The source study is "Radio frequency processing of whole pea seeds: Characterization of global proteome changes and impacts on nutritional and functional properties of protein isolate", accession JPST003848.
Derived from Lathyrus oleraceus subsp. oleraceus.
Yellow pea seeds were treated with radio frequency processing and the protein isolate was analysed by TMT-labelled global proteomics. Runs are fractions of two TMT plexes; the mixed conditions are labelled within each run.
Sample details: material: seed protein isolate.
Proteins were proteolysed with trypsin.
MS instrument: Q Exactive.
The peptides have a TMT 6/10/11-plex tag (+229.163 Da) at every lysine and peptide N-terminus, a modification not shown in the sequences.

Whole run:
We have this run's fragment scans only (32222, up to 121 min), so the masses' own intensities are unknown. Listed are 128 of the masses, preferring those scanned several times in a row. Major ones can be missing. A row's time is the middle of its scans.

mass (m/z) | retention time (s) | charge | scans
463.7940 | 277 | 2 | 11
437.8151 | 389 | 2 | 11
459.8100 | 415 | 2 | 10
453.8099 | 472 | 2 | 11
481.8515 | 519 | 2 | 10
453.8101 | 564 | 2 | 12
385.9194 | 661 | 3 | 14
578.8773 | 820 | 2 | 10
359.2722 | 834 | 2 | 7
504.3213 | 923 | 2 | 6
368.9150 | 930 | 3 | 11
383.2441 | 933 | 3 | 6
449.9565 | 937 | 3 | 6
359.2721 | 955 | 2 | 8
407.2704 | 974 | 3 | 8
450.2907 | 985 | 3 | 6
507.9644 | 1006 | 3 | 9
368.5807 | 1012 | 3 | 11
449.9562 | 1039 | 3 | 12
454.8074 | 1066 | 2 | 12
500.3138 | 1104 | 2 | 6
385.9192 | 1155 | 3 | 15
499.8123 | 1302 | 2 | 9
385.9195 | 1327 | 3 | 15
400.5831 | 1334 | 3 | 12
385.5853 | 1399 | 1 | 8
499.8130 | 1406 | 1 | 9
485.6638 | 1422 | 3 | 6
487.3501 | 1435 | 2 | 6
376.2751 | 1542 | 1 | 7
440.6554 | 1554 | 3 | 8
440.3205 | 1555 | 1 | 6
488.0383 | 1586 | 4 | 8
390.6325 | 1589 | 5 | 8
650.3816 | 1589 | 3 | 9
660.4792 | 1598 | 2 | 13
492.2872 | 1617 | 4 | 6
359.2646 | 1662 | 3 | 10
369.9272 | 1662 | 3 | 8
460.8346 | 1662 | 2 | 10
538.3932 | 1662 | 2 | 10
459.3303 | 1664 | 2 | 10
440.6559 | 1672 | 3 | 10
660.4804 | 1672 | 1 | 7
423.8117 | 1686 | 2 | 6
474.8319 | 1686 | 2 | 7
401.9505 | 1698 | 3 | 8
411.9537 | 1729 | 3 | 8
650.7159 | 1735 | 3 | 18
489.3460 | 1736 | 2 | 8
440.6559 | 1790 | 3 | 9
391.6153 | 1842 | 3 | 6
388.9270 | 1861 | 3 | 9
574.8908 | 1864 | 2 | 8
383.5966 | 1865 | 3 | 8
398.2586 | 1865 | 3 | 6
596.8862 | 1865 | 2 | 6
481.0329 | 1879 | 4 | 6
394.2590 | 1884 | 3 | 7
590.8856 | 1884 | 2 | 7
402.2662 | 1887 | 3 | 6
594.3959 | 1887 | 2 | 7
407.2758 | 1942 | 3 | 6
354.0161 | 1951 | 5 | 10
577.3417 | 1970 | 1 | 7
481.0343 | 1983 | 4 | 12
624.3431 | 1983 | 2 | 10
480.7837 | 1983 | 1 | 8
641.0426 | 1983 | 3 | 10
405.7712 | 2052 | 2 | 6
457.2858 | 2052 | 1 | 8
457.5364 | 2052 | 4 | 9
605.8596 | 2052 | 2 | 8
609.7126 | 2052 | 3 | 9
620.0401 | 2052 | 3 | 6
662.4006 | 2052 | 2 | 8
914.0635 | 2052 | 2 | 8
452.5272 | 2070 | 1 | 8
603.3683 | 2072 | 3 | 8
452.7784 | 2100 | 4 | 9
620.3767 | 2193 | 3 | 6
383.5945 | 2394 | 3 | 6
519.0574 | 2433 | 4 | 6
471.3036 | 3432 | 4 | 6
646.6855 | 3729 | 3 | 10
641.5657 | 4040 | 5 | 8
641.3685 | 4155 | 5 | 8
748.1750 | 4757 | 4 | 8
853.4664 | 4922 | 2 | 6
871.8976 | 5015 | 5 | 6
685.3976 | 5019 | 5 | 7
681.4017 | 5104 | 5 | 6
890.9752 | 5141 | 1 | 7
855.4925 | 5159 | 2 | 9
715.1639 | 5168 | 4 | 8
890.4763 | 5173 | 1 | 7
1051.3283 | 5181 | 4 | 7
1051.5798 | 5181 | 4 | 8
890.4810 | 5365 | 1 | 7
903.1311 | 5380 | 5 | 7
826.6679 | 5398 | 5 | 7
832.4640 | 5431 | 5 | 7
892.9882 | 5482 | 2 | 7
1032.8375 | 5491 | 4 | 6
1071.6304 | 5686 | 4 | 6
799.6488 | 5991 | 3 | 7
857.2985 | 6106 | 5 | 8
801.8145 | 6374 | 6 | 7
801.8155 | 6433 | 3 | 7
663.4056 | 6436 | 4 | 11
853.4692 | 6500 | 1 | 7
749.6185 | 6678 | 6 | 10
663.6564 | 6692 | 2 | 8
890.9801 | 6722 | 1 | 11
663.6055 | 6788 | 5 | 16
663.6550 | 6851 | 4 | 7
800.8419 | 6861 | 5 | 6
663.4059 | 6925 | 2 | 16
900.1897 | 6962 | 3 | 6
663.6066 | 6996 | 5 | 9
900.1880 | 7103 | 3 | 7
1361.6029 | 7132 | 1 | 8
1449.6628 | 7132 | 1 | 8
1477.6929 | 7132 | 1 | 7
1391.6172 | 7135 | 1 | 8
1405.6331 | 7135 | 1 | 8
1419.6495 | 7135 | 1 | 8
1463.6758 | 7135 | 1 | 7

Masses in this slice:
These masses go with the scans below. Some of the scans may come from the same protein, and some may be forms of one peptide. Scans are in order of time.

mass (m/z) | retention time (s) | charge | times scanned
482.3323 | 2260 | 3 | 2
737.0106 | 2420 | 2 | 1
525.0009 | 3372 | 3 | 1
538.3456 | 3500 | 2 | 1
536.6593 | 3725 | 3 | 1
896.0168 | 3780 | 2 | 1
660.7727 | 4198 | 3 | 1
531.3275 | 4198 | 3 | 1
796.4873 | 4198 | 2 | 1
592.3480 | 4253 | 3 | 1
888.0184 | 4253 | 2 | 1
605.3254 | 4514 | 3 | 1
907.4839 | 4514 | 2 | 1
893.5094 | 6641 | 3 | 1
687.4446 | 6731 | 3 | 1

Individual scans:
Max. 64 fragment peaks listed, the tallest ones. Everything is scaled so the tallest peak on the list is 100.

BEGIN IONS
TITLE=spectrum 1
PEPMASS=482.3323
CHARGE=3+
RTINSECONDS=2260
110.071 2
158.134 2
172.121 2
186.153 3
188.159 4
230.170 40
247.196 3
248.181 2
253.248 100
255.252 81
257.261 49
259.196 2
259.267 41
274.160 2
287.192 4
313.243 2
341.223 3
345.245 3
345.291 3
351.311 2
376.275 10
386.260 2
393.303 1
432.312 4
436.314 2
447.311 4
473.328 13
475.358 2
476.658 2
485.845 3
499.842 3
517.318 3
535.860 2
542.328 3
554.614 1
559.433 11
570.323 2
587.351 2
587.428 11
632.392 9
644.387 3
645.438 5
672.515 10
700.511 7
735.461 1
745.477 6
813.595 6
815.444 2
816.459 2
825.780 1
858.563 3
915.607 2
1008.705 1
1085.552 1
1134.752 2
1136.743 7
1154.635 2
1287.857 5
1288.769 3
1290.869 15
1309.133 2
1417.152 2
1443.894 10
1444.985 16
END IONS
Possible sequences:
1) KILGQAK (good)
Protein: a variant or close relative of Elongation factor 1-gamma (KIW84_015908, A0A9D5BRZ7)
Ions assigned: intact tag at 230.170 | prec at 1444.985 | b1 at 587.428 | a1 at 559.433 | a2 at 672.515 | y1 at 376.275 | y4 at 632.392 | b2 at 700.511 | b3 at 813.595 | y5 at 745.477 | y2 at 447.311 | y6 at 858.563 | b5(2+) at 499.842 | prec-NH3(3+) at 476.658

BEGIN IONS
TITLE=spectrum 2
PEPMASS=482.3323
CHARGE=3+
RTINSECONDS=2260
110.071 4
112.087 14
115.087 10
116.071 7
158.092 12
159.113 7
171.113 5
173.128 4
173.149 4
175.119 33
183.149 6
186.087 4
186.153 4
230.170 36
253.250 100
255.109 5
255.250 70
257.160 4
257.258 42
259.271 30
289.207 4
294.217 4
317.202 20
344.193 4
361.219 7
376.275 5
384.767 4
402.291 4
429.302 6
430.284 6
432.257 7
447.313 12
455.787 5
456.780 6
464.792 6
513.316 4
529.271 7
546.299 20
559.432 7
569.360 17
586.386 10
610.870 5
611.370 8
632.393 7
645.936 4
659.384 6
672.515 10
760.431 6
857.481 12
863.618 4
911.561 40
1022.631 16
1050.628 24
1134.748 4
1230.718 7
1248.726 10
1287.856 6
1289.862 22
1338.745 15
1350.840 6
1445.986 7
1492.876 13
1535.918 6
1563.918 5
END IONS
The same precursor as scan 1 and at about the same time. Recurring here: that scan's y1, y2 and y4.
Possible sequences:
1) KILGQAK (good)
Protein: a variant or close relative of Elongation factor 1-gamma (KIW84_015908, A0A9D5BRZ7)
Ions assigned: intact tag at 230.170 | y2 at 447.313 | a2 at 672.515 | a1 at 559.432 | y4 at 632.393 | y2-NH3 at 430.284 | y2-H2O at 429.302 | y1 at 376.275 | b1(2+) at 294.217
Likely also present: SIRPLDRPTINASVR [z=4] - y1 at 175.119 | y3 at 361.219 | y4 at 432.257 | y5 at 546.299 | b3 at 586.386 | y6 at 659.384 | y7 at 760.431 | y8 at 857.481 | y12 at 1338.745 | b11 at 1492.876 | b12 at 1563.918

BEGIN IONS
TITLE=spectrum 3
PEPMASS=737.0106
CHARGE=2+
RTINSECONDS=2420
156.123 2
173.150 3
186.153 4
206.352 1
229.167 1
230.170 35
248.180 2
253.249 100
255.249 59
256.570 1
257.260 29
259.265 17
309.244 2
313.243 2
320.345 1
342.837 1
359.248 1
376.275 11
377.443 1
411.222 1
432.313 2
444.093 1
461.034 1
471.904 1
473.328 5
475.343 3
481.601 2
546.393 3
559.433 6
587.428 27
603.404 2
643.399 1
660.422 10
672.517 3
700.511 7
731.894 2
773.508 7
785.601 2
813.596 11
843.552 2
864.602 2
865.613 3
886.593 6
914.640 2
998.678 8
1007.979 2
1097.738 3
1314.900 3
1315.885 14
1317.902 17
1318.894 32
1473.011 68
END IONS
Possible sequences:
1) KIIGQVK (firm)
Protein: Elongation factor 1-gamma (KIW84_015908, A0A9D5BRZ7)
Ions assigned: prec at 1473.011 | intact tag at 230.170 | b1 at 587.428 | y1 at 376.275 | b3 at 813.596 | y4 at 660.422 | b5 at 998.678 | y5 at 773.508 | b2 at 700.511 | y6 at 886.593 | a1 at 559.433 | a2 at 672.517 | b6 at 1097.738 | y2 at 475.343 | a3 at 785.601 | y3 at 603.404 | y4-NH3 at 643.399 | y1-NH3 at 359.248

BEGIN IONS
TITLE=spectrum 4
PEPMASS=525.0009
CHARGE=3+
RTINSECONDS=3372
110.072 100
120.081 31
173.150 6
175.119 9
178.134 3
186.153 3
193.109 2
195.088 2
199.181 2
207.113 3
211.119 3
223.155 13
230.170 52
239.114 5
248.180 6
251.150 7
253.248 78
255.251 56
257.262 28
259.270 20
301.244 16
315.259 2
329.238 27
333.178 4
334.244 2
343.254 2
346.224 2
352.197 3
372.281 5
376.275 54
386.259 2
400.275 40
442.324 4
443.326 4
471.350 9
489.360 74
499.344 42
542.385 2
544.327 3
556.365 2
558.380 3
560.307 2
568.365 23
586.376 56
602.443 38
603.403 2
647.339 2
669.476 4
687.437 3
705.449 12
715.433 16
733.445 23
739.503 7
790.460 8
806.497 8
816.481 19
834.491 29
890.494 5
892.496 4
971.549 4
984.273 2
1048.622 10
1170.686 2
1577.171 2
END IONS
Possible sequences:
1) VAVSFTHIIK (firm)
Protein: Glycerol-3-phosphate O-acyltransferase 2 (KIW84_040215, A0A9D5APF7)
Ions assigned: imm. H at 110.072 | y2 at 489.360 | b4 at 586.376 | y1 at 376.275 | intact tag at 230.170 | b3 at 499.344 | b2 at 400.275 | y3 at 602.443 | imm. F at 120.081 | b6 at 834.491 | b1 at 329.238 | b4-H2O at 568.365 | b5 at 733.445 | b6-H2O at 816.481 | a1 at 301.244 | b5-H2O at 715.433 | int(HI-CO) at 223.155 | a5 at 705.449 | a3 at 471.350 | a6 at 806.497 | y4 at 739.503 | int(HI) at 251.150 | int(TH) at 239.114 | a2 at 372.281 | b7 at 971.549 | int(TH-CO) at 211.119 | a4 at 558.380 | int(THI) at 352.197

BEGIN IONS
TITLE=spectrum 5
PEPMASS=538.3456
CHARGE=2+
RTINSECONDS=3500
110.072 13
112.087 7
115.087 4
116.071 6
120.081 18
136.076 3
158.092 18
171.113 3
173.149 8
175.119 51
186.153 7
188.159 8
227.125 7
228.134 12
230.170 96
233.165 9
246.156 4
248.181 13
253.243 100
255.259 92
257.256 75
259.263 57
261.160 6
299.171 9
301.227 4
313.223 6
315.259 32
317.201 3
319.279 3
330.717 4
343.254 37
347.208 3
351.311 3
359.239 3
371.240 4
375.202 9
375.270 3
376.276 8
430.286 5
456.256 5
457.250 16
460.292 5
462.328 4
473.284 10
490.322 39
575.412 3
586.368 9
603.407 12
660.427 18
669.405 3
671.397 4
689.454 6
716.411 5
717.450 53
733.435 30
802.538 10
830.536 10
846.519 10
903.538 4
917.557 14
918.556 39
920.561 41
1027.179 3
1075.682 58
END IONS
Possible sequences:
1) IFIGGLAR (firm)
Protein: a variant or close relative of RRM domain-containing protein (KIW84_074271, A0A9D4VTL5)
Ions assigned: intact tag at 230.170 | prec at 1075.682 | b5 at 717.450 | y1 at 175.119 | b2 at 490.322 | b1 at 343.254 | a1 at 315.259 | y7 at 733.435 | imm. F at 120.081 | b4 at 660.427 | y1-NH3 at 158.092 | b3 at 603.407 | int(IGG) at 228.134 | y5 at 473.284 | b6 at 830.536 | a6 at 802.538 | int(GGLA) at 299.171 | int(FIGG) at 375.202 | y6 at 586.368 | imm. R-NH3 at 112.087 | a5 at 689.454 | y5-NH3 at 456.256 | y7-NH3 at 716.411 | a2 at 462.328 | y2 at 246.156 | a3 at 575.412 | y3 at 359.239

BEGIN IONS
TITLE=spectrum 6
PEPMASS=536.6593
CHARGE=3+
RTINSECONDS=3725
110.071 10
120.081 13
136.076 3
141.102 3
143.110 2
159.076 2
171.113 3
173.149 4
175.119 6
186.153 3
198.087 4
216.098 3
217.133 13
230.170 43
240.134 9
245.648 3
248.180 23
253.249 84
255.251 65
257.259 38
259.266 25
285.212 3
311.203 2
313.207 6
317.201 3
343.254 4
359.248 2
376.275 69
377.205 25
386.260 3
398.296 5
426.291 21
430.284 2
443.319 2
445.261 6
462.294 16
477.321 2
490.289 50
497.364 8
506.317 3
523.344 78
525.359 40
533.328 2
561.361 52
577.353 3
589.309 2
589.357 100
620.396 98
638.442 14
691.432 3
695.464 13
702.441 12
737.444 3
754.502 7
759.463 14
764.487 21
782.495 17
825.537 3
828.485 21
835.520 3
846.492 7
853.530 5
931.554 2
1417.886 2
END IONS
Possible sequences:
1) M(ox)LVIGSAAPFK (firm)
Protein: Elongation factor 1-gamma (KIW84_015908, A0A9D5BRZ7)
Ions assigned: b3 at 589.357 | y3 at 620.396 | y2 at 523.344 | y1 at 376.275 | a3 at 561.361 | b2 at 490.289 | intact tag at 230.170 | b3-CH4SO at 525.359 | b1 at 377.205 | b2-CH4SO at 426.291 | b6-H2O at 828.485 | b6-CH4SO at 782.495 | a2 at 462.294 | b5 at 759.463 | b4-CH4SO at 638.442 | b5-CH4SO at 695.464 | imm. F at 120.081 | b4 at 702.441 | int(AAP) at 240.134 | b6 at 846.492 | b7-CH4SO at 853.530 | int(GSA-H2O) at 198.087 | y4 at 691.432 | int(GSA) at 216.098 | int(IG) at 171.113 | y2-NH3 at 506.317 | int(SA) at 159.076 | y1-NH3 at 359.248

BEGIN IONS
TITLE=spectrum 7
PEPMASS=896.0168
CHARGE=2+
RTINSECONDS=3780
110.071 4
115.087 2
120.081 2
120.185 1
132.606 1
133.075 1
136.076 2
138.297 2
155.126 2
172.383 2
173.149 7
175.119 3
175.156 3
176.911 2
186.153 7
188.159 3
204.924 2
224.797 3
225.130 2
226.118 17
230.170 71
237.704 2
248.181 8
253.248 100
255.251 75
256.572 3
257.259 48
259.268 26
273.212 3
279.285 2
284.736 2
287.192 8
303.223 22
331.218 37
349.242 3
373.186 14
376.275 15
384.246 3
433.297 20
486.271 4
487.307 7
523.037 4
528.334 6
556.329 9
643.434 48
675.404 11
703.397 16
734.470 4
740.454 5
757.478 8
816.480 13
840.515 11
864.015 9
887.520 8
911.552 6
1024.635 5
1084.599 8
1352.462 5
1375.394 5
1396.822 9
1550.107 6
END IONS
Possible sequences:
1) TPQFLAM(ox)NPLGK (firm)
Protein: a variant or close relative of Elongation factor 1-gamma (KIW84_015908, A0A9D5BRZ7)
Ions assigned: intact tag at 230.170 | y4 at 643.434 | b1 at 331.218 | a1 at 303.223 | y2 at 433.297 | b4 at 703.397 | y1 at 376.275 | int(PQF) at 373.186 | b5 at 816.480 | a4 at 675.404 | y6-CH4SO at 840.515 | b3 at 556.329 | prec-CH4SO(2+) at 864.015 | y11-CH4SO at 1396.822 | b6 at 887.520 | y5 at 757.478 | b8-CH4SO at 1084.599 | a3 at 528.334 | y7-CH4SO at 911.552 | y8-CH4SO at 1024.635 | y5-NH3 at 740.454 | int(PQFL) at 486.271 | imm. F at 120.081

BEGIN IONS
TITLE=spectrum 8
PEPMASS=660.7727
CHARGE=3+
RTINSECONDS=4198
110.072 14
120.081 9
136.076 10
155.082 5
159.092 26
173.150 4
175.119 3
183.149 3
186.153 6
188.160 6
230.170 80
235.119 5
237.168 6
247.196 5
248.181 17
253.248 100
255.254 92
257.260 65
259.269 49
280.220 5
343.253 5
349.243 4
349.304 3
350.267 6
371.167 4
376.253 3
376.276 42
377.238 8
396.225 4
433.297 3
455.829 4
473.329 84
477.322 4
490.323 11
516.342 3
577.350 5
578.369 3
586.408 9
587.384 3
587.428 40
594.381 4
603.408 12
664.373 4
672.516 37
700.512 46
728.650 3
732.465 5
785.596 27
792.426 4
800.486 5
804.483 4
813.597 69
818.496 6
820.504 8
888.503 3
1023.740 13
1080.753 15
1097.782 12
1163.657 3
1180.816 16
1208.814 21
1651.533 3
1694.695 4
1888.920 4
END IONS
Possible sequences:
1) KIIPLGQWLPK (firm)
Protein: Gamma carbonic anhydrase-like 2 (KIW84_070965, A0A9D4VIZ5)
Ions assigned: y2 at 473.329 | intact tag at 230.170 | b3 at 813.597 | b2 at 700.512 | y1 at 376.276 | b1 at 587.428 | a2 at 672.516 | a3 at 785.596 | imm. W at 159.092 | b7 at 1208.814 | a7 at 1180.816 | b6 at 1080.753 | b5 at 1023.740 | y3 at 586.408 | y2(2+) at 237.168 | b4(2+) at 455.829 | int(PLGQ) at 396.225

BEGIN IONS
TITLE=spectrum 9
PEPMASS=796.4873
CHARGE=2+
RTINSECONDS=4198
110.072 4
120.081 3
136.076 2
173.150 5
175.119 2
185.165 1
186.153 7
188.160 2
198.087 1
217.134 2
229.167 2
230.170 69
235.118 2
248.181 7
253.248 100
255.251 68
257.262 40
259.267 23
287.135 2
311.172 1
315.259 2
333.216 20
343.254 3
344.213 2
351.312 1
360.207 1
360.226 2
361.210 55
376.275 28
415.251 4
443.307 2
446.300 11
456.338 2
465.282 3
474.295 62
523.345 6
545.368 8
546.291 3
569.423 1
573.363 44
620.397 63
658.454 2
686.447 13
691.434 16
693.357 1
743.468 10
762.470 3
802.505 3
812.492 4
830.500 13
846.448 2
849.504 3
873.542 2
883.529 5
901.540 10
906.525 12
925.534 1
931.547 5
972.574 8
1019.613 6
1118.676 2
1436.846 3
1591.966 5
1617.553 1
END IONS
Relative to scan 6, the neutral mass is about 16.00 Da lighter. Shared peaks include scan 6's y1, y2, y3 and y4. Moved by the same mass: that scan's b1 to 361.210, b2 to 474.295, b3 to 573.363, b4 to 686.447, b5 to 743.468.
Possible sequences:
1) MLVIGSAAPFK (firm)
Protein: Elongation factor 1-gamma (KIW84_015908, A0A9D5BRZ7)
Ions assigned: intact tag at 230.170 | y3 at 620.397 | b2 at 474.295 | b1 at 361.210 | b3 at 573.363 | y1 at 376.275 | a1 at 333.216 | y4 at 691.434 | b6 at 830.500 | b4 at 686.447 | y7 at 906.525 | a2 at 446.300 | b5 at 743.468 | b7 at 901.540 | a3 at 545.368 | b8 at 972.574 | y8 at 1019.613 | y2 at 523.345 | b7-H2O at 883.529 | prec at 1591.966 | b6-H2O at 812.492 | imm. F at 120.081 | y5 at 762.470 | y6 at 849.504 | a6 at 802.505 | a4 at 658.454 | y9 at 1118.676 | a7 at 873.542 | int(GSAA) at 287.135

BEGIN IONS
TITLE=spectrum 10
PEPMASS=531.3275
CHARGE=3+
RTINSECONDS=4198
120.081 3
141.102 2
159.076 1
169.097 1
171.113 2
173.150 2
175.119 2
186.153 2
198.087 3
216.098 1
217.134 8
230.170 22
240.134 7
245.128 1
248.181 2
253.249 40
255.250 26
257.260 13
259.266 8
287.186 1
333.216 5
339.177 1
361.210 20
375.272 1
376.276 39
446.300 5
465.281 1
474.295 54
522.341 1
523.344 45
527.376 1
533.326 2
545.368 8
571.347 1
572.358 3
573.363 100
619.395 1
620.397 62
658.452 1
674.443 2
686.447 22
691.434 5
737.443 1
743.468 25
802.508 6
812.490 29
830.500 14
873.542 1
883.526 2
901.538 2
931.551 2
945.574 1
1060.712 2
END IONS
The same neutral mass as scan 9, at another charge and at about the same time. Shared peaks include that scan's b4, b5, b6, b7, y1, y2, y3 and y4.
Possible sequences:
1) MLVIGSAAPFK (firm)
Protein: Elongation factor 1-gamma (KIW84_015908, A0A9D5BRZ7)
Ions assigned: b3 at 573.363 | y3 at 620.397 | b2 at 474.295 | y2 at 523.344 | y1 at 376.276 | b6-H2O at 812.490 | b5 at 743.468 | b4 at 686.447 | intact tag at 230.170 | b1 at 361.210 | b6 at 830.500 | a3 at 545.368 | int(PF-CO) at 217.134 | int(AAP) at 240.134 | a6 at 802.508 | a1 at 333.216 | y4 at 691.434 | a2 at 446.300 | imm. F at 120.081 | int(GSA-H2O) at 198.087 | b7-H2O at 883.526 | b7 at 901.538 | int(IG) at 171.113 | int(AP-CO) at 141.102 | a7 at 873.542 | int(GSA) at 216.098 | int(SA) at 159.076 | a4 at 658.452 | int(PF) at 245.128 | int(AP) at 169.097

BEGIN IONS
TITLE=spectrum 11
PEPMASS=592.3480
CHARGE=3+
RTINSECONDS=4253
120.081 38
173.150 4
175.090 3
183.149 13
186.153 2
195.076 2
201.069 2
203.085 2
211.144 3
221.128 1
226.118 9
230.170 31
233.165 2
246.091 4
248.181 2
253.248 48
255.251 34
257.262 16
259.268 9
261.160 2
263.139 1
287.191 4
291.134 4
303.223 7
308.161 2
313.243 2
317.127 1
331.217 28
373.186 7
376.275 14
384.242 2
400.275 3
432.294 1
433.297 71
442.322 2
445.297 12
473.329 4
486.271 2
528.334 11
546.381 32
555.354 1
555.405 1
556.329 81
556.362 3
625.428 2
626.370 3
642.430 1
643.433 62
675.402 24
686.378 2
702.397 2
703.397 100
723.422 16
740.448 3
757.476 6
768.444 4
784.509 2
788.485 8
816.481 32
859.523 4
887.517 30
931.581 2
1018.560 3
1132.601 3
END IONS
Compared with scan 7, this peptide measures about 16.00 Da lighter. Shared peaks include scan 7's b3, b4, b5, b6, y1, y2, y4 and y5.
Possible sequences:
1) TPQFLAMNPLGK (firm)
Protein: a variant or close relative of Elongation factor 1-gamma (KIW84_015908, A0A9D5BRZ7)
Ions assigned: b4 at 703.397 | b3 at 556.329 | y2 at 433.297 | y4 at 643.433 | imm. F at 120.081 | b5 at 816.481 | y3 at 546.381 | intact tag at 230.170 | b6 at 887.517 | b1 at 331.217 | a4 at 675.402 | y1 at 376.275 | int(PL-CO) at 183.149 | a3 at 528.334 | int(PQ) at 226.118 | a5 at 788.485 | int(PQF) at 373.186 | a1 at 303.223 | y5 at 757.476 | int(MN) at 246.091 | a6 at 859.523 | a2 at 400.275 | b7 at 1018.560 | int(AM-CO) at 175.090 | y5-NH3 at 740.448 | b8 at 1132.601 | int(PL) at 211.144 | int(FL-CO) at 233.165 | int(PQFL) at 486.271 | int(FL) at 261.160 | int(AM) at 203.085 | int(AMN) at 317.127

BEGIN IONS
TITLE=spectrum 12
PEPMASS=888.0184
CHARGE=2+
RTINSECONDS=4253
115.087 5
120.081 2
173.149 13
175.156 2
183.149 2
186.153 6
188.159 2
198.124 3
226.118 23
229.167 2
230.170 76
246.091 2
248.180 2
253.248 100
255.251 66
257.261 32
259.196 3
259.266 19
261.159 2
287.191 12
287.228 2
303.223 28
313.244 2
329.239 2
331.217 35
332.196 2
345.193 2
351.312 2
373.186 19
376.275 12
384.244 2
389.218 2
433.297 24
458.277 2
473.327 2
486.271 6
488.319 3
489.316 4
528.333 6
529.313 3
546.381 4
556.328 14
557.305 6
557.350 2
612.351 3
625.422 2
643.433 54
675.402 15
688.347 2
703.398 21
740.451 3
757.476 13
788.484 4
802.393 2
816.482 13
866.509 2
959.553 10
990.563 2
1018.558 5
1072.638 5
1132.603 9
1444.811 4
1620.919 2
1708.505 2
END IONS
Same neutral mass as scan 11, at another charge and at about the same time. Recurring here: scan 11's b5, b7, b8, y1, y2, y3, y4 and y5.
Possible sequences:
1) TPQFLAMNPLGK (firm)
Protein: a variant or close relative of Elongation factor 1-gamma (KIW84_015908, A0A9D5BRZ7)
Ions assigned: intact tag at 230.170 | y4 at 643.433 | b1 at 331.217 | a1 at 303.223 | y2 at 433.297 | b4 at 703.398 | int(PQF) at 373.186 | a4 at 675.402 | b3 at 556.328 | b5 at 816.482 | y5 at 757.476 | y1 at 376.275 | y7 at 959.553 | b8 at 1132.603 | int(PQFLA) at 557.305 | a3 at 528.333 | int(PQFL) at 486.271 | y8 at 1072.638 | b7 at 1018.558 | y11 at 1444.811 | y3 at 546.381 | a5 at 788.484 | y5-NH3 at 740.451 | imm. F at 120.081 | int(FLA) at 332.196 | y4-H2O at 625.422 | int(PQFLAM) at 688.347 | int(QFL) at 389.218 | a7 at 990.563

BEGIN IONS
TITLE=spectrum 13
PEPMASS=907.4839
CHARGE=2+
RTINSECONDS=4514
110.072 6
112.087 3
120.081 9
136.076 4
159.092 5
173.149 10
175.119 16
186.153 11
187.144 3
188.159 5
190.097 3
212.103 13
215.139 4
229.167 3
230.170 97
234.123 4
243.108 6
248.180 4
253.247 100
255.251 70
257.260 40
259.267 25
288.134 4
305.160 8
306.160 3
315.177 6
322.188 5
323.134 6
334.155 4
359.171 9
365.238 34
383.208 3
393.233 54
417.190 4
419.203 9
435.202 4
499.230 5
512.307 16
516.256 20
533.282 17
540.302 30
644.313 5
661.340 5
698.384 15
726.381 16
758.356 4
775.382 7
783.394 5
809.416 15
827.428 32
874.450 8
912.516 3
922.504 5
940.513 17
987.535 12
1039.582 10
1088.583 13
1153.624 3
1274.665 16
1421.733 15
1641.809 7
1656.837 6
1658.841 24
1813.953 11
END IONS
Possible sequences:
1) YFWTLVNQPNFR (firm)
Protein: Elongation factor 1-gamma (KIW84_015908, A0A9D5BRZ7)
Ions assigned: intact tag at 230.170 | b1 at 393.233 | a1 at 365.238 | b4 at 827.428 | b2 at 540.302 | y4-NH3 at 516.256 | b5 at 940.513 | y4 at 533.282 | a2 at 512.307 | b3 at 726.381 | y10 at 1274.665 | y1 at 175.119 | a3 at 698.384 | y11 at 1421.733 | b4-H2O at 809.416 | y9 at 1088.583 | int(PN) at 212.103 | y8 at 987.535 | prec at 1813.953 | b6 at 1039.582 | y3-NH3 at 419.203 | imm. F at 120.081 | int(PNF) at 359.171 | y7 at 874.450 | y2-NH3 at 305.160 | y6 at 775.382 | int(NQ) at 243.108 | y2 at 322.188 | y5 at 661.340 | b5-H2O at 922.504 | y5-NH3 at 644.313 | imm. W at 159.092 | int(FWT-H2O) at 417.190 | int(TL) at 215.139 | imm. Y at 136.076 | int(FWT) at 435.202 | y6-NH3 at 758.356 | int(FW) at 334.155 | int(WT) at 288.134 | a5 at 912.516 | b7 at 1153.624 | imm. R-NH3 at 112.087 | int(FW-CO) at 306.160 | int(TL-CO) at 187.144

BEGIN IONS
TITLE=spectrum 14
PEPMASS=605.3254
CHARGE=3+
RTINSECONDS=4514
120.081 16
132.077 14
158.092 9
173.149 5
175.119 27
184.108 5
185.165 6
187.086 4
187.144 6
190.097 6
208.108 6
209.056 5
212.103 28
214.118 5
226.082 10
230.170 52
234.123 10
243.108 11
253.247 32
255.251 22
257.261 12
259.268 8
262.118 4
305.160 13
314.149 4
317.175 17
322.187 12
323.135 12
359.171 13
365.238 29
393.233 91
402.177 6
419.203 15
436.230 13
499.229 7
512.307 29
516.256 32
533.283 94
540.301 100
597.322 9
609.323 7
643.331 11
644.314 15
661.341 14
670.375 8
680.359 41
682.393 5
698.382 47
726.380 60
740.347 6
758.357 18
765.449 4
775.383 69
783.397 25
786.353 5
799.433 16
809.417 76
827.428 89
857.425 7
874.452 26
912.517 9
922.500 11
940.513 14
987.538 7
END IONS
The same neutral mass as scan 13, in a different charge state and at about the same time. Shared peaks include that scan's b5, y1, y2, y4, y5, y6, y7 and y8.
Possible sequences:
1) YFWTLVNQPNFR (firm)
Protein: Elongation factor 1-gamma (KIW84_015908, A0A9D5BRZ7)
Ions assigned: b2 at 540.301 | y4 at 533.283 | b1 at 393.233 | b4 at 827.428 | b4-H2O at 809.417 | y6 at 775.383 | b3 at 726.380 | intact tag at 230.170 | a3 at 698.382 | y4-NH3 at 516.256 | a1 at 365.238 | a2 at 512.307 | int(PN) at 212.103 | y1 at 175.119 | y7 at 874.452 | y6-NH3 at 758.357 | a4 at 799.433 | imm. F at 120.081 | y5-NH3 at 644.314 | y3-NH3 at 419.203 | b5 at 940.513 | y5 at 661.341 | y2-NH3 at 305.160 | y3 at 436.230 | int(PNF) at 359.171 | y2 at 322.187 | b5-H2O at 922.500 | int(NQ) at 243.108 | int(NF-CO) at 234.123 | y1-NH3 at 158.092 | a5 at 912.517 | y8 at 987.538 | y7-NH3 at 857.425 | int(VN) at 214.118 | int(PN-CO) at 184.108 | int(NF) at 262.118

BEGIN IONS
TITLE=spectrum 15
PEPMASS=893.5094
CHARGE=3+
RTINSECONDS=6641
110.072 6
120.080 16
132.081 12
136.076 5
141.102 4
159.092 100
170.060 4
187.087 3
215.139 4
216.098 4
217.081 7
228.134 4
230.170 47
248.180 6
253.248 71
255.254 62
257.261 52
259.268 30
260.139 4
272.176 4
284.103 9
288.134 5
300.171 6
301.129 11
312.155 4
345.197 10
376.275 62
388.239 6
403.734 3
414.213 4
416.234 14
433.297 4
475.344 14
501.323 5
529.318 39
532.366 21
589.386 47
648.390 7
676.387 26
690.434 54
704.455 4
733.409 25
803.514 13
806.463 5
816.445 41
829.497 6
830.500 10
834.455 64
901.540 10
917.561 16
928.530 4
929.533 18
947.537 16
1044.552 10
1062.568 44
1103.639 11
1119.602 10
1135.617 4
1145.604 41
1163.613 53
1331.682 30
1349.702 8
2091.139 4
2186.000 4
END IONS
Possible sequences:
1) DALFGTIDTWLIWNLTGGVK (firm)
Protein: glycerol kinase (KIW84_077009, A0A9D4VZA4)
Ions assigned: imm. W at 159.092 | b6 at 834.455 | y1 at 376.275 | y5 at 690.434 | b9 at 1163.613 | y4 at 589.386 | intact tag at 230.170 | b8 at 1062.568 | b6-H2O at 816.445 | b9-H2O at 1145.604 | b3 at 529.318 | b10-H2O at 1331.682 | b4 at 676.387 | b5 at 733.409 | y3 at 532.366 | b7-H2O at 929.533 | imm. F at 120.080 | b7 at 947.537 | y7 at 917.561 | b2 at 416.234 | y2 at 475.344 | y6 at 803.514 | int(WN) at 301.129 | y8 at 1103.639 | b8-H2O at 1044.552 | b1 at 345.197 | b10 at 1349.702 | a4 at 648.390 | int(DT) at 217.081 | int(WL) at 300.171 | a2 at 388.239 | a3 at 501.323 | a6 at 806.463 | int(TW) at 288.134 | int(IWN) at 414.213 | int(WL-CO) at 272.176 | int(TGG) at 216.098 | int(TW-CO) at 260.139 | int(NL) at 228.134 | int(TI) at 215.139 | a9 at 1135.617

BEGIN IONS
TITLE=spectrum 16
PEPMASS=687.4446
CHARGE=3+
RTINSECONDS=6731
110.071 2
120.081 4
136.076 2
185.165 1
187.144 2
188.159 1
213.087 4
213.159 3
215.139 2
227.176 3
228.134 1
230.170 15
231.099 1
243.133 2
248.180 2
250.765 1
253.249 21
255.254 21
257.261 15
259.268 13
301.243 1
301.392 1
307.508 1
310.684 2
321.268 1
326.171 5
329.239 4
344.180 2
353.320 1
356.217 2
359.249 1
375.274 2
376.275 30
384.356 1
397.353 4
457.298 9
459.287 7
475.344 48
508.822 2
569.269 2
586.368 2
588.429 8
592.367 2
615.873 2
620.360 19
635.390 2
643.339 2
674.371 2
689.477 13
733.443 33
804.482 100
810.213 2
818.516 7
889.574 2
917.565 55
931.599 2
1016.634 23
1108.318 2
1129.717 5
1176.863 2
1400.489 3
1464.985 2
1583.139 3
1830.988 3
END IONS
Possible sequences:
1) VQYLALVLIETIVK (firm)
Protein: TOM1-like protein 2 (KIW84_025524, A0A9D4YIG7)
Ions assigned: b5 at 804.482 | b6 at 917.565 | y2 at 475.344 | b4 at 733.443 | y1 at 376.275 | b7 at 1016.634 | b3 at 620.360 | intact tag at 230.170 | y4 at 689.477 | b2 at 457.298 | y3 at 588.429 | y5 at 818.516 | int(IET-H2O) at 326.171 | b8 at 1129.717 | b1 at 329.239 | int(ET-H2O) at 213.087 | int(LI) at 227.176 | int(LV) at 213.159 | int(IE) at 243.133 | imm. Y at 136.076 | int(TI) at 215.139 | a6 at 889.574 | a3 at 592.367 | y6 at 931.599 | int(TI-CO) at 187.144 | int(IET) at 344.180 | int(LIE) at 356.217 | int(LV-CO) at 185.165 | a1 at 301.243 | y1-NH3 at 359.249 | int(ET) at 231.099

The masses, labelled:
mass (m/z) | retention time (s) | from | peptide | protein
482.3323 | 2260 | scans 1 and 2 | KILGQAK | a variant or close relative of Elongation factor 1-gamma (A0A9D5BRZ7)
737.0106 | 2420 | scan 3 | KIIGQVK | Elongation factor 1-gamma (A0A9D5BRZ7)
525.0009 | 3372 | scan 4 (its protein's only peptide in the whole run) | VAVSFTHIIK | Glycerol-3-phosphate O-acyltransferase 2 (A0A9D5APF7) (rests on one peptide)
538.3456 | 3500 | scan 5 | IFIGGLAR | a variant or close relative of RRM domain-containing protein (A0A9D4VTL5)
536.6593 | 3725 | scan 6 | M(ox)LVIGSAAPFK | Elongation factor 1-gamma (A0A9D5BRZ7)
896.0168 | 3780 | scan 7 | TPQFLAM(ox)NPLGK | a variant or close relative of Elongation factor 1-gamma (A0A9D5BRZ7)
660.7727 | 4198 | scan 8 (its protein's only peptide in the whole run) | KIIPLGQWLPK | Gamma carbonic anhydrase-like 2 (A0A9D4VIZ5) (rests on one peptide)
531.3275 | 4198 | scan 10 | MLVIGSAAPFK | Elongation factor 1-gamma (A0A9D5BRZ7)
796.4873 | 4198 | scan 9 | MLVIGSAAPFK | Elongation factor 1-gamma (A0A9D5BRZ7)
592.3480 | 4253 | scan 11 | TPQFLAMNPLGK | a variant or close relative of Elongation factor 1-gamma (A0A9D5BRZ7)
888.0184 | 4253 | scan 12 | TPQFLAMNPLGK | a variant or close relative of Elongation factor 1-gamma (A0A9D5BRZ7)
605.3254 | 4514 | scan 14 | YFWTLVNQPNFR | Elongation factor 1-gamma (A0A9D5BRZ7)
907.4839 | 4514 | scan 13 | YFWTLVNQPNFR | Elongation factor 1-gamma (A0A9D5BRZ7)
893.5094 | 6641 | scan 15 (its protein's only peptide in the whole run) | DALFGTIDTWLIWNLTGGVK | glycerol kinase (A0A9D4VZA4) (rests on one peptide)
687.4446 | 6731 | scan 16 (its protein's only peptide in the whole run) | VQYLALVLIETIVK | TOM1-like protein 2 (A0A9D4YIG7) (rests on one peptide)

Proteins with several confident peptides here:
- Scans 1, 2, 3, 6, 7, 9, 10, 11, 12, 13 and 14: 5 peptides of Elongation factor 1-gamma (KIW84_015908, A0A9D5BRZ7) or of its close relatives.